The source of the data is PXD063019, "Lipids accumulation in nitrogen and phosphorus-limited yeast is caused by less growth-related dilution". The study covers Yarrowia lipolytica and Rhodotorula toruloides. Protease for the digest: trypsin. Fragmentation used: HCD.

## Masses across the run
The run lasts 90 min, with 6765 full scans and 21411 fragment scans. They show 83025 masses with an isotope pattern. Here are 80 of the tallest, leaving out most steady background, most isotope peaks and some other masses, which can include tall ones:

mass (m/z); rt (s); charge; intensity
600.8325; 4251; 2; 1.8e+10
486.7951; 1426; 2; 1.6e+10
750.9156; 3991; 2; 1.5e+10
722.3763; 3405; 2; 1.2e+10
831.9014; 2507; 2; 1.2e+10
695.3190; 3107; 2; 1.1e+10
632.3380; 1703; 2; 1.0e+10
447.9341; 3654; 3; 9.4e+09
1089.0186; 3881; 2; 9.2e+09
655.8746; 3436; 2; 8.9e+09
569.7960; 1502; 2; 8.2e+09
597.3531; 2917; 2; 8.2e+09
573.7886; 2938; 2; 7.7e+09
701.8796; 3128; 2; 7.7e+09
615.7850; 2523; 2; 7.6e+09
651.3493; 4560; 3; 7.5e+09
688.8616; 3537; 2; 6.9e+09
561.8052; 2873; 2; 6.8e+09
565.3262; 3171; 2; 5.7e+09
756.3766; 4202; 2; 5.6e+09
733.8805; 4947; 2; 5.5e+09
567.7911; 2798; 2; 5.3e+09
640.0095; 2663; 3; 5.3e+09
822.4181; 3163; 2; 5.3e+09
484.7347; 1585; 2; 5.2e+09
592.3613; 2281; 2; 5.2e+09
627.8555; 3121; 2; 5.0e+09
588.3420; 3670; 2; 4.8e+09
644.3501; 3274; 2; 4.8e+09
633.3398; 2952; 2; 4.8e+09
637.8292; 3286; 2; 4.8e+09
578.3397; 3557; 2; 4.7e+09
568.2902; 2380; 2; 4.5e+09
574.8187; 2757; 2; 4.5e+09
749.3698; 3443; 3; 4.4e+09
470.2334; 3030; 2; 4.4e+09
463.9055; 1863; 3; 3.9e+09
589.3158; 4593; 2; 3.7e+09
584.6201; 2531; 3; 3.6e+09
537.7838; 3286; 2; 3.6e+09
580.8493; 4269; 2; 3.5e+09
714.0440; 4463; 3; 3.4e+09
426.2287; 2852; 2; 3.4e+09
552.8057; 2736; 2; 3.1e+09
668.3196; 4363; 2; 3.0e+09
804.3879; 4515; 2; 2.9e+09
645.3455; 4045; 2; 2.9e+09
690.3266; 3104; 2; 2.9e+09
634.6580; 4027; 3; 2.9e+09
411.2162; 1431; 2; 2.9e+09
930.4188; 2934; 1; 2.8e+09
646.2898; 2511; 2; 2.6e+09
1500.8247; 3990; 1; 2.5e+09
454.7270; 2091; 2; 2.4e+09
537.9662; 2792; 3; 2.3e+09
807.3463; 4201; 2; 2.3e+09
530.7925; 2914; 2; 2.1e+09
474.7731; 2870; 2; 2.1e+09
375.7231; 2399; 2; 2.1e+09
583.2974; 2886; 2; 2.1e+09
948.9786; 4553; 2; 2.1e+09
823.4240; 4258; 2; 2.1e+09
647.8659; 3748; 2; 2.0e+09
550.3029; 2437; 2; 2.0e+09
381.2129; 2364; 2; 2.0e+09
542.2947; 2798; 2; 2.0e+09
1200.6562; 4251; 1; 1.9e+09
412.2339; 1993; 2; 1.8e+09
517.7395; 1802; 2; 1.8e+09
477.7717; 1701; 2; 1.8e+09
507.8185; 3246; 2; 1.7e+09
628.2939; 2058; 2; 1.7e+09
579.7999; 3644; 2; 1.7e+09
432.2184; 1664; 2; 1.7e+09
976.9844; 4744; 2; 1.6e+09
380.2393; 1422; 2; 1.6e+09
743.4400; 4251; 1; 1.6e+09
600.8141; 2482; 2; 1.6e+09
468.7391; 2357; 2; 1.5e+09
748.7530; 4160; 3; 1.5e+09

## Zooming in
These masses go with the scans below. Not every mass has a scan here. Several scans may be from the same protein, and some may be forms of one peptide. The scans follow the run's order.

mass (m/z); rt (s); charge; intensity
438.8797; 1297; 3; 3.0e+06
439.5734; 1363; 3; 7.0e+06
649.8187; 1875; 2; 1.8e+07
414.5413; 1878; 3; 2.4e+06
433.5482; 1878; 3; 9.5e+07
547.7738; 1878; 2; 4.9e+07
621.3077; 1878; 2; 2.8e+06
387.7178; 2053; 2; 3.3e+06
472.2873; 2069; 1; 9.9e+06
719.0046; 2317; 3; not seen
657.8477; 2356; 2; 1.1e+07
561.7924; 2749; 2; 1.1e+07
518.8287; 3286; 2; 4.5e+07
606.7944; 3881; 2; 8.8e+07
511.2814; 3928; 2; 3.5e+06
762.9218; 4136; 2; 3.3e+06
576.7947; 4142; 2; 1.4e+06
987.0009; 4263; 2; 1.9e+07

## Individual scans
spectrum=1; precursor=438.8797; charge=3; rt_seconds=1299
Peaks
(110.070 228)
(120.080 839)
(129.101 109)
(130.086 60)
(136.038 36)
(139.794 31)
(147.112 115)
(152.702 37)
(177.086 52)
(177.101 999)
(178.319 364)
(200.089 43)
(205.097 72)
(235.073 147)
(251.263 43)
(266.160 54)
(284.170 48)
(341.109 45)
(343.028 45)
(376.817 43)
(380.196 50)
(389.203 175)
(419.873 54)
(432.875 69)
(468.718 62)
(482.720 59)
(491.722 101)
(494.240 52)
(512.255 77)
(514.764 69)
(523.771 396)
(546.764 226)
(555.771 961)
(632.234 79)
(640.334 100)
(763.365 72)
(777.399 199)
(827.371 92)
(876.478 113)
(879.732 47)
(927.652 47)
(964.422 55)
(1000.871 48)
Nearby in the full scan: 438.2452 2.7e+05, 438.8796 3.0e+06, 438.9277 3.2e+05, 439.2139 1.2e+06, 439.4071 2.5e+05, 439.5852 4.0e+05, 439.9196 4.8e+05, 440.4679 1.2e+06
Proposed peptide: GFSM[Oxidation]VHENLHK (confidence 0.99)
Source protein: Large ribosomal subunit protein uL29m (FGENESH: predicted gene_14.229, A0A0K3CPB7)
Peaks accounted for:
177.101,a2+
555.771,y9++
120.080,immonium F
523.771,y9-CH4SO++
110.070,immonium H
546.764,y9-H2O++
777.399,y6+
389.203,y6++
235.073,SM[Oxidation] internal
147.112,y1+
129.101,y1-H2O+
640.334,y5+
512.255,y8++
205.097,b2+
432.875,precursor-H2O+++
130.086,y1-NH3+
266.160,y2-H2O+
419.873,y10+++
380.196,y6-H2O++
284.170,y2+

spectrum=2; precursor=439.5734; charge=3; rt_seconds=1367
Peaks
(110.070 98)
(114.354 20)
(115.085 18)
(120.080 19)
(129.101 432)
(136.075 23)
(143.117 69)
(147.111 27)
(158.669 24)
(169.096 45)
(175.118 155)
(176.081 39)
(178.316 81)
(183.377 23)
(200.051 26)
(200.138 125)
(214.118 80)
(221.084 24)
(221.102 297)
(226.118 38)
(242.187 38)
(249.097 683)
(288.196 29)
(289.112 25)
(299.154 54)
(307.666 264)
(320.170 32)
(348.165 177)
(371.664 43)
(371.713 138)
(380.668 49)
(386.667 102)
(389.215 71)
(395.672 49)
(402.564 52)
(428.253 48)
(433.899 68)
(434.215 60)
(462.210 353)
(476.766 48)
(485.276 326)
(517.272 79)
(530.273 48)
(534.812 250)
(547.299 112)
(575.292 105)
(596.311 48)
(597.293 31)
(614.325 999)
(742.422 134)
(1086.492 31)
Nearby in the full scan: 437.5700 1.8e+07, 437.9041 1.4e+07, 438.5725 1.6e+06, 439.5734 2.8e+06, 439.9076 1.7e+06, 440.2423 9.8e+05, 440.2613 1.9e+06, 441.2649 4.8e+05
Proposed peptide: unidentified

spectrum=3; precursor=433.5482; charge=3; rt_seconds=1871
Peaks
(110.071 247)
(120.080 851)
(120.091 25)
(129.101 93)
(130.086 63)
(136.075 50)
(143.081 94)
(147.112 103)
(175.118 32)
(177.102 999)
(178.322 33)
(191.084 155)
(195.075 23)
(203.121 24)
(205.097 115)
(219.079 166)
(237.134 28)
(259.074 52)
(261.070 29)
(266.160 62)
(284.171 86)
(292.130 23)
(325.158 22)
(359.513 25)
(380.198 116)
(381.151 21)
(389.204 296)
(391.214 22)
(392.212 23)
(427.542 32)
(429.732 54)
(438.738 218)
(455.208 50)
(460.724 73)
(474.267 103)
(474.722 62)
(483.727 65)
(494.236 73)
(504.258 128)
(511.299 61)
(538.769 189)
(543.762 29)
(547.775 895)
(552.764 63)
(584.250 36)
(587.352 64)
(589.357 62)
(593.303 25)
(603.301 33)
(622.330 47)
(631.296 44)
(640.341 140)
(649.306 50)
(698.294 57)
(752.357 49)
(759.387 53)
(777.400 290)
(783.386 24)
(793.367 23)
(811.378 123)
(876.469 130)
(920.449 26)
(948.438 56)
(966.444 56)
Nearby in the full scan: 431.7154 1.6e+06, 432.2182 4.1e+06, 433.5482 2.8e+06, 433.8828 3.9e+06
Relative to scan 1, this peptide measures about 15.99 Da lighter. Shared peaks include scan 1's b2+, y1+, y2+, y5+, y6+ and y6++. Moved by the same mass, divided by the ion's charge: scan 1's y8++ to 504.258, y9++ to 547.775.
Proposed peptide: GFSMVHENLHK (confidence 0.99)
Source protein: Large ribosomal subunit protein uL29m (FGENESH: predicted gene_14.229, A0A0K3CPB7)
Peaks accounted for:
177.102,a2+
547.775,y9++
120.080,immonium F
389.204,y6++
777.400,y6+
110.071,immonium H
438.738,y7++
538.769,y9-H2O++
219.079,SM internal
191.084,SM-CO internal
640.341,y5+
876.469,y7+
504.258,y8++
380.198,y6-H2O++
205.097,b2+
147.112,y1+
129.101,y1-H2O+
284.171,y2+
494.236,HENL internal
130.086,y1-NH3+
266.160,y2-H2O+
511.299,y4+
429.732,y7-H2O++
759.387,y6-H2O+
455.208,SMVH internal
622.330,y5-H2O+
427.542,precursor-H2O+++
237.134,VH internal
292.130,b3+
381.151,HEN internal

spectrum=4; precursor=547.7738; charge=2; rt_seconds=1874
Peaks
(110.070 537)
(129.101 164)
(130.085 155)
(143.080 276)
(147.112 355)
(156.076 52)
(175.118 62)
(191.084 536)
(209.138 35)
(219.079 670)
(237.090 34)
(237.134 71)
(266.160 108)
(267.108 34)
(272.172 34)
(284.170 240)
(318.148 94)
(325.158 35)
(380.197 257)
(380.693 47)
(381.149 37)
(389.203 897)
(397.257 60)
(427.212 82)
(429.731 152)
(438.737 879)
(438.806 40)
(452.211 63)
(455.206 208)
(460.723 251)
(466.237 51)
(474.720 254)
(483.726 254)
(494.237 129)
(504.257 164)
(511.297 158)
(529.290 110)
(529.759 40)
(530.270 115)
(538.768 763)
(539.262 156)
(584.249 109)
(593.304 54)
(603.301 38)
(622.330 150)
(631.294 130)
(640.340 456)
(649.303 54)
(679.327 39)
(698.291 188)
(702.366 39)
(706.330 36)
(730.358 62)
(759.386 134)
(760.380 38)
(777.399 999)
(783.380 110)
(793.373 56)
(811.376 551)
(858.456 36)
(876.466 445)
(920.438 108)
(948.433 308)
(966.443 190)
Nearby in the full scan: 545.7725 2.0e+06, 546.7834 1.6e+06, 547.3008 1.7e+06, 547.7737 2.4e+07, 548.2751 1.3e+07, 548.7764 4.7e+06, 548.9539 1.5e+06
Compared with scan 3, the neutral mass is about 204.09 Da lighter. The two peak together, so the shorter may have broken off the longer in the ion source. The peaks in common include that scan's y2+, y4+, y5+, y6+, y6++, y7+, y7++ and y8++.
Proposed peptide: SMVHENLHK (confidence 0.99)
Source protein: Large ribosomal subunit protein uL29m (FGENESH: predicted gene_14.229, A0A0K3CPB7)
Peaks accounted for:
777.399,y6+
389.203,y6++
438.737,y7++
538.768,precursor-H2O++
219.079,b2+
811.376,b7+
110.070,immonium H
191.084,a2+
640.340,y5+
876.466,y7+
147.112,y1+
948.433,b8+
380.197,y6-H2O++
474.720,b8++
284.170,y2+
455.206,b4+
698.291,b6+
504.257,y8++
129.101,y1-H2O+
511.297,y4+
539.262,precursor-NH3++
130.085,y1-NH3+
429.731,y7-H2O++
622.330,y5-H2O+
759.386,y6-H2O+
494.237,HENL internal
783.380,a7+
584.249,b5+
920.438,a8+
266.160,y2-H2O+
318.148,b3+
427.212,a4+
237.134,VH internal
397.257,y3+
380.693,y6-NH3++
381.149,HEN internal
858.456,y7-H2O+
209.138,VH-CO internal
267.108,HE internal

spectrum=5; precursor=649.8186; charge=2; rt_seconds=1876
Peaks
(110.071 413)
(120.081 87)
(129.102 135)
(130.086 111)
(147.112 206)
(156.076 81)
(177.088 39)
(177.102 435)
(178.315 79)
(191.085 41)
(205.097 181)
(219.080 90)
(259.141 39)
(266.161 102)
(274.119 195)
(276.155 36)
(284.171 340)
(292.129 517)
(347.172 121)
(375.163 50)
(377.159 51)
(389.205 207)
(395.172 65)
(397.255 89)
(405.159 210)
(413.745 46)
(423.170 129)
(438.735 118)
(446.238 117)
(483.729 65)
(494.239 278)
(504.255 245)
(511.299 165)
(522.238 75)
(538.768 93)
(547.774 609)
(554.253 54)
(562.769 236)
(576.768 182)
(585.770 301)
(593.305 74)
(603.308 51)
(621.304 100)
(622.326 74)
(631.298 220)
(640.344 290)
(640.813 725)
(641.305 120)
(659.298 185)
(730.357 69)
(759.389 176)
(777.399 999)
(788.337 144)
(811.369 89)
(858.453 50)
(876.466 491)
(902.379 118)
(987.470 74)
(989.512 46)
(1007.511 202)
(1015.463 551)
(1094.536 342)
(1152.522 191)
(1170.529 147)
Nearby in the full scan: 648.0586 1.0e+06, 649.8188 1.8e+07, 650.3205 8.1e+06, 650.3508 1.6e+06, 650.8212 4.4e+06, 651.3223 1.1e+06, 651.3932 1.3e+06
The same neutral mass as scan 3, in a different charge state and at about the same time. The peaks in common include scan 3's y4+, y5+, y6+, y6++, y7+, y7++, y8++ and y9++.
Proposed peptide: GFSMVHENLHK (confidence 0.99)
Source protein: Large ribosomal subunit protein uL29m (FGENESH: predicted gene_14.229, A0A0K3CPB7)
Peaks accounted for:
777.399,y6+
640.813,precursor-H2O++
547.774,y9++
1015.463,b9+
292.129,b3+
876.466,y7+
177.102,a2+
110.071,immonium H
1094.536,y9+
284.171,y2+
640.344,y5+
494.239,a5+
504.255,y8++
631.298,a6+
405.159,b4-H2O+
389.205,y6++
147.112,y1+
1007.511,y8+
274.119,b3-H2O+
1152.522,b10+
659.298,b6+
576.768,b10++
205.097,b2+
759.389,y6-H2O+
511.299,y4+
788.337,b7+
129.102,y1-H2O+
423.170,b4+
641.305,precursor-NH3++
902.379,b8+
438.735,y7++
130.086,y1-NH3+
266.161,y2-H2O+
621.304,y10++
538.768,y9-H2O++
219.080,SM internal
397.255,y3+
120.081,immonium F
522.238,b5+
622.326,y5-H2O+
987.470,a9+
395.172,a4+
858.453,y7-H2O+
191.085,SM-CO internal

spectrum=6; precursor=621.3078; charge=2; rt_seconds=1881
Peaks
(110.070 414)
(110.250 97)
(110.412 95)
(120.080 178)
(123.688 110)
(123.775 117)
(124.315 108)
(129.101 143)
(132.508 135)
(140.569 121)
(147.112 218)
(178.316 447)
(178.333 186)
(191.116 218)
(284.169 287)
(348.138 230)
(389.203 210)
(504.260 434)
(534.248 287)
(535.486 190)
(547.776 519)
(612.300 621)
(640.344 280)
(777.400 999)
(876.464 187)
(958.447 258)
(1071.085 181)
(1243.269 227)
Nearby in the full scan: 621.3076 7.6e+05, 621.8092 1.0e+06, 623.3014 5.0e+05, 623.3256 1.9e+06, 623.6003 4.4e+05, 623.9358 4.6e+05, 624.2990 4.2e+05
Compared with scan 5, the neutral mass is about 57.02 Da lighter. Shared peaks include that scan's y1+, y2+, y5+, y6+, y6++, y7+, y8++ and y9++. Moved by the same mass: that scan's b9+ to 958.447 (b8+ here).
Proposed peptide: FSMVHENLHK (confidence 0.99)
Source protein: Large ribosomal subunit protein uL29m (FGENESH: predicted gene_14.229, A0A0K3CPB7)
Peaks accounted for:
777.400,y6+
612.300,precursor-H2O++
547.776,y9++
504.260,y8++
110.070,immonium H
284.169,y2+
640.344,y5+
958.447,b8+
348.138,b3-H2O+
147.112,y1+
389.203,y6++
876.464,y7+
120.080,immonium F
129.101,y1-H2O+

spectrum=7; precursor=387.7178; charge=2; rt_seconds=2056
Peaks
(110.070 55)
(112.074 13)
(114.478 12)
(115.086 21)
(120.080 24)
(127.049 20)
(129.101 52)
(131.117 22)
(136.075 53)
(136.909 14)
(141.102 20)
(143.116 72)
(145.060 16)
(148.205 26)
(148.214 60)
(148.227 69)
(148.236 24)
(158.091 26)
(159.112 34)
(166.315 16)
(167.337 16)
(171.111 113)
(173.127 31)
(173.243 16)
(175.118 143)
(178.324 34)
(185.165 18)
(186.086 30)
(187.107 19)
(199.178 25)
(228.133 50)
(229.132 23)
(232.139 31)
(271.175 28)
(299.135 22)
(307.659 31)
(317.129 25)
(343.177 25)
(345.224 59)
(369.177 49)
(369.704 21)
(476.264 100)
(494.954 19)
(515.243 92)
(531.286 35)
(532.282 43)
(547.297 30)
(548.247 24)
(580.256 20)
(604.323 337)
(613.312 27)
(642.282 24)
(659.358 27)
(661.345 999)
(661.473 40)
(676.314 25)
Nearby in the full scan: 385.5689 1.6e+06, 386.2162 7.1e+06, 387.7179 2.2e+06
Proposed peptide: IGGAMLGR (confidence 0.99)
Source protein: Proteophosphoglycan ppg4 (AAT19DRAFT_12934, A0A2T0AD27)
Peaks accounted for:
661.345,y7+
604.323,y6+
175.118,y1+
171.111,b2+
476.264,y4+
143.116,a2+
345.224,y3+
228.133,b3+
232.139,y2+
547.297,y5+
186.086,GGA internal
158.091,y1-NH3+
317.129,GGAM internal

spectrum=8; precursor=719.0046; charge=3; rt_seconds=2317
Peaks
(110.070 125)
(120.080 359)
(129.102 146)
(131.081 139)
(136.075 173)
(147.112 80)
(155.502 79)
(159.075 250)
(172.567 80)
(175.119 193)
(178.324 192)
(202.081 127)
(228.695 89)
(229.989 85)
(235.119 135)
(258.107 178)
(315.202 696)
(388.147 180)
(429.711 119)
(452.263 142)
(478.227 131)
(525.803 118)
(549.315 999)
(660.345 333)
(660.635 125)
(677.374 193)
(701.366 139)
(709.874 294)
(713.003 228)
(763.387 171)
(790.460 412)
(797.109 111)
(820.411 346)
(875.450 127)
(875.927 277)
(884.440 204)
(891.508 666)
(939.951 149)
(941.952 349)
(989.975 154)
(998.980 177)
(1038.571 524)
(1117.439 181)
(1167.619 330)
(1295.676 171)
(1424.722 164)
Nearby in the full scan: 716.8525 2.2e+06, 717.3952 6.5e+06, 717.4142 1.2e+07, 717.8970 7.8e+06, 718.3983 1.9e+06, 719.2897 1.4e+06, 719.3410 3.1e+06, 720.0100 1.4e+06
Proposed peptide: ASNDQNTEQEFTIQPHPAK (confidence 0.99)
Source protein: BY PROTMAP: gi|342319257|gb|EGU11207.1| Salivary gland secretion 1 [Rhodotorula glutinis ATCC 204091] (FGENESH: predicted gene_10.66, A0A0K3CKA3)
Peaks accounted for:
549.315,y5+
315.202,y3+
891.508,y8+
1038.571,y9+
790.460,y7+
120.080,immonium F
941.952,y16++
820.411,y14++
660.345,y6-NH3+
1167.619,y10+
875.927,y15-NH3++
159.075,b2+
713.003,precursor-H2O+++
884.440,y15++
677.374,y6+
1117.439,b10+
388.147,b4+
258.107,EQ internal
998.980,y17++
1295.676,y11+
763.387,y13++
1424.722,y12+
989.975,y17-H2O++
129.102,y1-H2O+
452.263,y4+
131.081,a2+
235.119,PH internal
202.081,SN internal
110.070,immonium H
147.112,y1+

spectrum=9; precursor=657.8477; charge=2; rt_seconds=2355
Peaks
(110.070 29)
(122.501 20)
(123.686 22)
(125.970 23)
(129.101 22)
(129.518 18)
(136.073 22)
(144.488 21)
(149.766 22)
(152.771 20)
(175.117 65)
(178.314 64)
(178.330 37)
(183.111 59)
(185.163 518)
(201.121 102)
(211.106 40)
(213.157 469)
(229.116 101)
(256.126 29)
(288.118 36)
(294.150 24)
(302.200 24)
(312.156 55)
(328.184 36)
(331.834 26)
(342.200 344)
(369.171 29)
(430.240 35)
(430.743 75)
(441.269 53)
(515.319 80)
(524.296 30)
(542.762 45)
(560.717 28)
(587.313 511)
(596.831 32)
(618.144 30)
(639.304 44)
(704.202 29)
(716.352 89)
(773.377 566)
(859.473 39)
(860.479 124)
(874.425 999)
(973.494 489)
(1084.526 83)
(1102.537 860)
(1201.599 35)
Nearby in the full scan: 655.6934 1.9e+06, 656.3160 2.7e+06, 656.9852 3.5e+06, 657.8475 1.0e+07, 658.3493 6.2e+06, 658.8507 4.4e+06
Proposed peptide: IVEVTGQ[Deamidated]PESVR (confidence 0.99)
Source protein: BY PROTMAP: gi|647401354|emb|CDR47528.1| RHTO0S14e04896g1_1 [Rhodosporidium toruloides] (FGENESH: predicted gene_2.699, A0A0K3C7H8)
Peaks accounted for:
874.425,y8+
1102.537,y10+
773.377,y7+
185.163,a2+
587.313,y5+
973.494,y9+
213.157,b2+
342.200,b3+
201.121,VT internal
229.116,VE internal
716.352,y6+
1084.526,y10-H2O+
175.117,y1+
183.111,VT-H2O internal
441.269,b4+
542.762,y10-H2O++
211.106,VE-H2O internal
288.118,TGQ[Deamidated] internal
328.184,VEV internal
1201.599,y11+

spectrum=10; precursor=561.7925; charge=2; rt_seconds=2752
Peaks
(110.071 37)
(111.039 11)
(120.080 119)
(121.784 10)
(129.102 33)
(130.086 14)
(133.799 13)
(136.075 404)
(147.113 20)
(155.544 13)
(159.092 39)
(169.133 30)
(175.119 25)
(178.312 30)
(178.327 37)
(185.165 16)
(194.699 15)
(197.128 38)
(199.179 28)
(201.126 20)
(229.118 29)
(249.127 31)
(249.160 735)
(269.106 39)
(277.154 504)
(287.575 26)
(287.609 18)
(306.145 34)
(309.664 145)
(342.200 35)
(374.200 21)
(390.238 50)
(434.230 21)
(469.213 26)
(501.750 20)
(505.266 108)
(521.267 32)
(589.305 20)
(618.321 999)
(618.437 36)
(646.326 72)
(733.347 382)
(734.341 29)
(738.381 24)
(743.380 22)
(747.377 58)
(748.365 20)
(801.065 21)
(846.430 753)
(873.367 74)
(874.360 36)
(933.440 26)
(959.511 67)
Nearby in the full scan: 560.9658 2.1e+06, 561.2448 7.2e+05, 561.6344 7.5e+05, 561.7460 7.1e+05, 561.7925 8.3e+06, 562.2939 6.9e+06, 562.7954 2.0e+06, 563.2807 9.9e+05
Proposed peptide: YLLDPSTASR (confidence 0.99)
Source protein: BY PROTMAP: gi|472582038|gb|EMS19740.1| phenazine biosynthesis PhzC/PhzF family protein [Rhodosporidium toruloides NP11] gi|647394371|emb|CDR35600.1| RHTO0S01e02982g1_1 [Rhodosporidium toruloides] (FGENESH: predicted gene_10.225, A0A0K3CLE8)
Peaks accounted for:
618.321,y6+
846.430,y8+
249.160,a2+
277.154,b2+
136.075,immonium Y
733.347,y7+
309.664,y6++
505.266,b4+
959.511,y9+
390.238,b3+
342.200,LLD internal
521.267,y5+
229.118,LD internal
175.119,y1+

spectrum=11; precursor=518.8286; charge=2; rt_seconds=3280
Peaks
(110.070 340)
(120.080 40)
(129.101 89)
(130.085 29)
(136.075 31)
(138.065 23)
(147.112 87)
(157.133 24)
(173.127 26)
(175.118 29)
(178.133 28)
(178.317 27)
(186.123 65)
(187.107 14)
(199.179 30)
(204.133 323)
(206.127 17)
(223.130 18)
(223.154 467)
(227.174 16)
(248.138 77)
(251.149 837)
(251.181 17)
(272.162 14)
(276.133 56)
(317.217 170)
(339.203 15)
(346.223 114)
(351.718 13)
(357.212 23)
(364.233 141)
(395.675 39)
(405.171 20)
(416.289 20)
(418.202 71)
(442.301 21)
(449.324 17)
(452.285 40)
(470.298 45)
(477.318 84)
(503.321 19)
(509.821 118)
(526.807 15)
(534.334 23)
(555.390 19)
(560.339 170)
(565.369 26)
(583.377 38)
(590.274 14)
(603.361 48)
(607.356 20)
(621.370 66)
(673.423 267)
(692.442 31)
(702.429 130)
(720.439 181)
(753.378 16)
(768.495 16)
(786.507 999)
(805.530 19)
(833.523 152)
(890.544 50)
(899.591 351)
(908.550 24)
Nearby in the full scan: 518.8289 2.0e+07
Proposed peptide: HLLIGSVIGK (confidence 0.99)
Source protein: BY PROTMAP: gi|647401354|emb|CDR47528.1| RHTO0S14e04896g1_1 [Rhodosporidium toruloides] (FGENESH: predicted gene_2.699, A0A0K3C7H8)
Peaks accounted for:
786.507,y8+
251.149,b2+
223.154,a2+
899.591,y9+
110.070,immonium H
204.133,y2+
673.423,y7+
720.439,b7+
317.217,y3+
560.339,y6+
833.523,b8+
364.233,b3+
702.429,b7-H2O+
509.821,precursor-H2O++
346.223,b3-H2O+
129.101,y1-H2O+
147.112,y1+
477.318,b4+
621.370,b6+
186.123,y2-H2O+
890.544,b9+
603.361,b6-H2O+
692.442,a7+
199.179,LL-CO internal
130.085,y1-NH3+
534.334,b5+
357.212,IGSV internal
416.289,y4+
805.530,a8+
503.321,y5+
449.324,a4+
227.174,LL internal
768.495,y8-H2O+
187.107,y2-NH3+
272.162,y6-NH3++
351.718,b7-H2O++

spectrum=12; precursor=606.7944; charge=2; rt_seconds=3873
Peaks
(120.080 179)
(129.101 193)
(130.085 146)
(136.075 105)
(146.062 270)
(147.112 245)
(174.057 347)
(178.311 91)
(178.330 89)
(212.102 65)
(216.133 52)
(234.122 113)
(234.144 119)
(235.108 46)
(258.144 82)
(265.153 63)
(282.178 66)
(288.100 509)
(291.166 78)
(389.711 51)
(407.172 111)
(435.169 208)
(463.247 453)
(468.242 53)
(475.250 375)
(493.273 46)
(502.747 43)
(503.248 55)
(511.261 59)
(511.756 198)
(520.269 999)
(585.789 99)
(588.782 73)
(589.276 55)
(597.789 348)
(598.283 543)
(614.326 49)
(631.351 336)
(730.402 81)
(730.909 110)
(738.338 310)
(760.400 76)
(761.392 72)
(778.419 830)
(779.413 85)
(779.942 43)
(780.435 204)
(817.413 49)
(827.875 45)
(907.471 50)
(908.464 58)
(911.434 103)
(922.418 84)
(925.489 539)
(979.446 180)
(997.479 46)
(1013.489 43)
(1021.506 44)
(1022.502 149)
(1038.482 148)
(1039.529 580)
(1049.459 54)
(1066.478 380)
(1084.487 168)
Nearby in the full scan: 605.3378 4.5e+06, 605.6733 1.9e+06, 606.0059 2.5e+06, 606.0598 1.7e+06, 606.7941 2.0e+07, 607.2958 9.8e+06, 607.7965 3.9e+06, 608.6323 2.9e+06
Proposed peptide: [Acetyl]-MNFFRPSGSK (confidence 0.99)
Source protein: Calcium binding protein 39 (Rt10032_c12g4892, A0A511KLQ0)
Peaks accounted for:
520.269,y9++
778.419,y7+
1039.529,y9+
598.283,precursor-NH3++
925.489,y8+
288.100,b2+
463.247,y8++
1066.478,b9+
475.250,y5+
597.789,precursor-H2O++
174.057,b1+
631.351,y6+
738.338,b5+
146.062,a1+
147.112,y1+
435.169,b3+
511.756,y9-NH3++
129.101,y1-H2O+
979.446,b8+
120.080,immonium F
1022.502,y9-NH3+
1038.482,a9+
130.085,y1-NH3+
234.144,y2+
407.172,a3+
922.418,b7+
291.166,y3+
760.400,y7-H2O+
761.392,y7-NH3+
511.261,y9-H2O++
908.464,y8-NH3+
1049.459,b9-NH3+
216.133,y2-H2O+
389.711,y7++
907.471,y8-H2O+
614.326,y6-NH3+

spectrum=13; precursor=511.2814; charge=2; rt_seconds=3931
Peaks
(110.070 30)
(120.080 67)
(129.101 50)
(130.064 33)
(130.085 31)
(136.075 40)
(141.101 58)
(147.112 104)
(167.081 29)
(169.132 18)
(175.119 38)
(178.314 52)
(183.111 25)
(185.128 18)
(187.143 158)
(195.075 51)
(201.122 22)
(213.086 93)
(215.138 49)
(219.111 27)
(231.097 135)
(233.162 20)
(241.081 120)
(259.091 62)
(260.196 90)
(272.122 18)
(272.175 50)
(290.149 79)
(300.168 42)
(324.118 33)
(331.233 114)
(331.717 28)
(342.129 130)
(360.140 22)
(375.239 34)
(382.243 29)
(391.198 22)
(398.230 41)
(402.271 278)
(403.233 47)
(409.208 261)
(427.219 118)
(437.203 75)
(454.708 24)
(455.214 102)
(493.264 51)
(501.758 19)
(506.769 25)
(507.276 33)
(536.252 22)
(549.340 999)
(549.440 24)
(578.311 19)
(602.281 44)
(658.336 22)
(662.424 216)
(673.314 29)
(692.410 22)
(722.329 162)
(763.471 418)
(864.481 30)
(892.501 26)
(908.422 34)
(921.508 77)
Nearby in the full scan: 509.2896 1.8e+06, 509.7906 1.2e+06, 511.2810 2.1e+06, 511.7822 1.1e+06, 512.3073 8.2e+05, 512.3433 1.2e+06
Proposed peptide: EETIFAALK (confidence 0.99)
Source protein: Calcium binding protein 39 (Rt10032_c12g4892, A0A511KLQ0)
Peaks accounted for:
549.340,y5+
763.471,y7+
402.271,y4+
662.424,y6+
187.143,TI-CO internal
231.097,a2+
342.129,b3-H2O+
241.081,b2-H2O+
331.233,y3+
147.112,y1+
455.214,b4-H2O+
260.196,y2+
290.149,FAA internal
120.080,immonium F
259.091,b2+
129.101,y1-H2O+
215.138,TI internal
403.233,IFAA internal
602.281,b5-H2O+
130.085,y1-NH3+
673.314,b6-H2O+
382.243,y7++
331.717,y6++
219.111,FA internal
892.501,y8+
360.140,b3+
185.128,AL internal

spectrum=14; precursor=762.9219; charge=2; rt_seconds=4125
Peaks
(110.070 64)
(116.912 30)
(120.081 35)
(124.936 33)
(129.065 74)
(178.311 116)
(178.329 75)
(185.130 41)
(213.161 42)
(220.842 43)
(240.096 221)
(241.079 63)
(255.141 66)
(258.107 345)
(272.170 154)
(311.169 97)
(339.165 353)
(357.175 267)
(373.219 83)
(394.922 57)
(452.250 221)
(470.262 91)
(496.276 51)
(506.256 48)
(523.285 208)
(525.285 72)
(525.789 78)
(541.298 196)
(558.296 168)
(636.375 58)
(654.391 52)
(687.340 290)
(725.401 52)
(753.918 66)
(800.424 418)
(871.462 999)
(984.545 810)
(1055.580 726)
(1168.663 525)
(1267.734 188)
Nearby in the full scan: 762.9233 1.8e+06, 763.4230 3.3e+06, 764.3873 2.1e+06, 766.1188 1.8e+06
Proposed peptide: EQVLAIALEANTPR (confidence 0.99)
Source protein: Proteophosphoglycan ppg4 (AAT19DRAFT_12934, A0A2T0AD27)
Peaks accounted for:
871.462,y8+
984.545,y9+
1055.580,y10+
1168.663,y11+
800.424,y7+
339.165,b3-H2O+
258.107,b2+
687.340,y6+
357.175,b3+
240.096,b2-H2O+
452.250,b4-H2O+
523.285,b5-H2O+
541.298,b5+
1267.734,y12+
558.296,y5+
272.170,y2+
470.262,b4+
373.219,y3+
753.918,precursor-H2O++
255.141,y2-NH3+
241.079,b2-NH3+
636.375,b6-H2O+
213.161,VL internal
185.130,LA internal

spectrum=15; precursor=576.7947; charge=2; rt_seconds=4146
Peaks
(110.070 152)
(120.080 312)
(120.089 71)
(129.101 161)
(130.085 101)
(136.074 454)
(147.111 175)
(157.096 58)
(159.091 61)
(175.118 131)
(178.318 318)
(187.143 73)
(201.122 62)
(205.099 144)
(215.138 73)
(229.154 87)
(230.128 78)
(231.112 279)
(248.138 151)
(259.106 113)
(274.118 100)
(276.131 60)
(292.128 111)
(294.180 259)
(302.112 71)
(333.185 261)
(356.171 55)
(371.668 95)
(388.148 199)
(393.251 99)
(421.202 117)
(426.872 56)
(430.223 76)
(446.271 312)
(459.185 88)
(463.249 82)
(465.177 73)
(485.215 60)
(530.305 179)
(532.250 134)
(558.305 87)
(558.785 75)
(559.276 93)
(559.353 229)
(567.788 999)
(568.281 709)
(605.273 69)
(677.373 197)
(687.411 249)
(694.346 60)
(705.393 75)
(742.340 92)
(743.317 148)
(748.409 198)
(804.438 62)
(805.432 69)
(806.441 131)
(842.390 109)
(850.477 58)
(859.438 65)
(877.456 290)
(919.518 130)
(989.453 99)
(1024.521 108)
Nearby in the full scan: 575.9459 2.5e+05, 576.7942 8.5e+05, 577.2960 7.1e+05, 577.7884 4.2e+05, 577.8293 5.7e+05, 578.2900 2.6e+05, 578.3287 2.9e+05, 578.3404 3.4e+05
Proposed peptide: QFEAFHVFK (confidence 0.99)
Source protein: Calcium binding protein 39 (Rt10032_c12g4892, A0A511KLQ0)
Peaks accounted for:
567.788,precursor-H2O++
568.281,precursor-NH3++
120.080,immonium F
877.456,y7+
294.180,y2+
388.148,b3-NH3+
748.409,y6+
677.373,y5+
530.305,y4+
147.111,y1+
129.101,y1-H2O+
110.070,immonium H
248.138,a2+
743.317,b6-NH3+
421.202,b7-H2O++
259.106,b2-NH3+
842.390,b7-NH3+
1024.521,y8+
130.085,y1-NH3+
989.453,b8-NH3+
393.251,y3+
371.668,b6-H2O++
459.185,b4-NH3+
430.223,y7-H2O++
605.273,b5-H2O+
859.438,y7-H2O+
276.131,b2+
485.215,EAFH internal
356.171,AFH internal

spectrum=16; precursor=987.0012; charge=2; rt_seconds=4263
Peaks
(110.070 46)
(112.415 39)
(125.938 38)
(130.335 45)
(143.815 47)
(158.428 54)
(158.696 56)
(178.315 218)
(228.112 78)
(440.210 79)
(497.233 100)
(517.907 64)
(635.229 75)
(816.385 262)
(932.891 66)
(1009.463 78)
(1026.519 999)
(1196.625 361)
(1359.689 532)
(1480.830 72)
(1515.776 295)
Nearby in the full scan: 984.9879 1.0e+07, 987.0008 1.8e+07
Proposed peptide: AEGTVGVYGLPLPATEENR (confidence 0.90)
Source protein: Putative URM1 activating enzyme (FGENESH: predicted gene_15.250, A0A0K3CQ27)
Peaks accounted for:
1026.519,y9+
1359.689,y12+
1196.625,y11+
1515.776,y14+
816.385,y7+
497.233,b6-H2O+
440.210,b5-H2O+

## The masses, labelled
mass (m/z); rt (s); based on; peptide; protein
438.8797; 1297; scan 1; GFSM[Oxidation]VHENLHK; Large ribosomal subunit protein uL29m (A0A0K3CPB7)
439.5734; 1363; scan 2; unknown; -
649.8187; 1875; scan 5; GFSMVHENLHK; Large ribosomal subunit protein uL29m (A0A0K3CPB7)
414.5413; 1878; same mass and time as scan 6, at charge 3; FSMVHENLHK; Large ribosomal subunit protein uL29m (A0A0K3CPB7)
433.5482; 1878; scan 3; GFSMVHENLHK; Large ribosomal subunit protein uL29m (A0A0K3CPB7)
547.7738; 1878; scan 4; SMVHENLHK; Large ribosomal subunit protein uL29m (A0A0K3CPB7)
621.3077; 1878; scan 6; FSMVHENLHK; Large ribosomal subunit protein uL29m (A0A0K3CPB7)
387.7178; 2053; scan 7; IGGAMLGR; Proteophosphoglycan ppg4 (A0A2T0AD27)
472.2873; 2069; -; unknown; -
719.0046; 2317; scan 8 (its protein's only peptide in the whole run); ASNDQNTEQEFTIQPHPAK; BY PROTMAP: gi|342319257|gb|EGU11207.1| Salivary gland secretion 1 [Rhodotorula glutinis ATCC 204091] (A0A0K3CKA3) (rests on one peptide)
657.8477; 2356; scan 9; IVEVTGQ[Deamidated]PESVR; BY PROTMAP: gi|647401354|emb|CDR47528.1| RHTO0S14e04896g1_1 [Rhodosporidium toruloides] (A0A0K3C7H8)
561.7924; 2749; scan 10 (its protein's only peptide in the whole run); YLLDPSTASR; BY PROTMAP: gi|472582038|gb|EMS19740.1| phenazine biosynthesis PhzC/PhzF family protein [Rhodosporidium toruloides NP11] gi|647394371|emb|CDR35600.1| RHTO0S01e02982g1_1 [Rhodosporidium toruloides] (A0A0K3CLE8) (rests on one peptide)
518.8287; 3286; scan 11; HLLIGSVIGK; BY PROTMAP: gi|647401354|emb|CDR47528.1| RHTO0S14e04896g1_1 [Rhodosporidium toruloides] (A0A0K3C7H8)
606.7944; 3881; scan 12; [Acetyl]-MNFFRPSGSK; Calcium binding protein 39 (A0A511KLQ0)
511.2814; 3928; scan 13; EETIFAALK; Calcium binding protein 39 (A0A511KLQ0)
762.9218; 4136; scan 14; EQVLAIALEANTPR; Proteophosphoglycan ppg4 (A0A2T0AD27)
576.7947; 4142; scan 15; QFEAFHVFK; Calcium binding protein 39 (A0A511KLQ0)
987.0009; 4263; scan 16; AEGTVGVYGLPLPATEENR; Putative URM1 activating enzyme (A0A0K3CQ27)

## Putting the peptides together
- Scans 1, 3, 4, 5 and 6: 3 peptides of Large ribosomal subunit protein uL29m (FGENESH: predicted gene_14.229, A0A0K3CPB7). These scans cover residues 161-171 of its 291 residues.
- Scans 7 and 14: 2 peptides of Proteophosphoglycan ppg4 (AAT19DRAFT_12934, A0A2T0AD27). These scans cover residues 886-899 and 1148-1155 of its 1235 residues.
- Scans 9 and 11: 2 peptides of BY PROTMAP: gi|647401354|emb|CDR47528.1| RHTO0S14e04896g1_1 [Rhodosporidium toruloides] (FGENESH: predicted gene_2.699, A0A0K3C7H8). These scans cover residues 163-172 and 202-213 of its 435 residues.
- Scans 12, 13 and 15: 3 peptides of Calcium binding protein 39 (Rt10032_c12g4892, A0A511KLQ0). These scans cover residues 1-10, 126-134 and 273-281 of its 334 residues.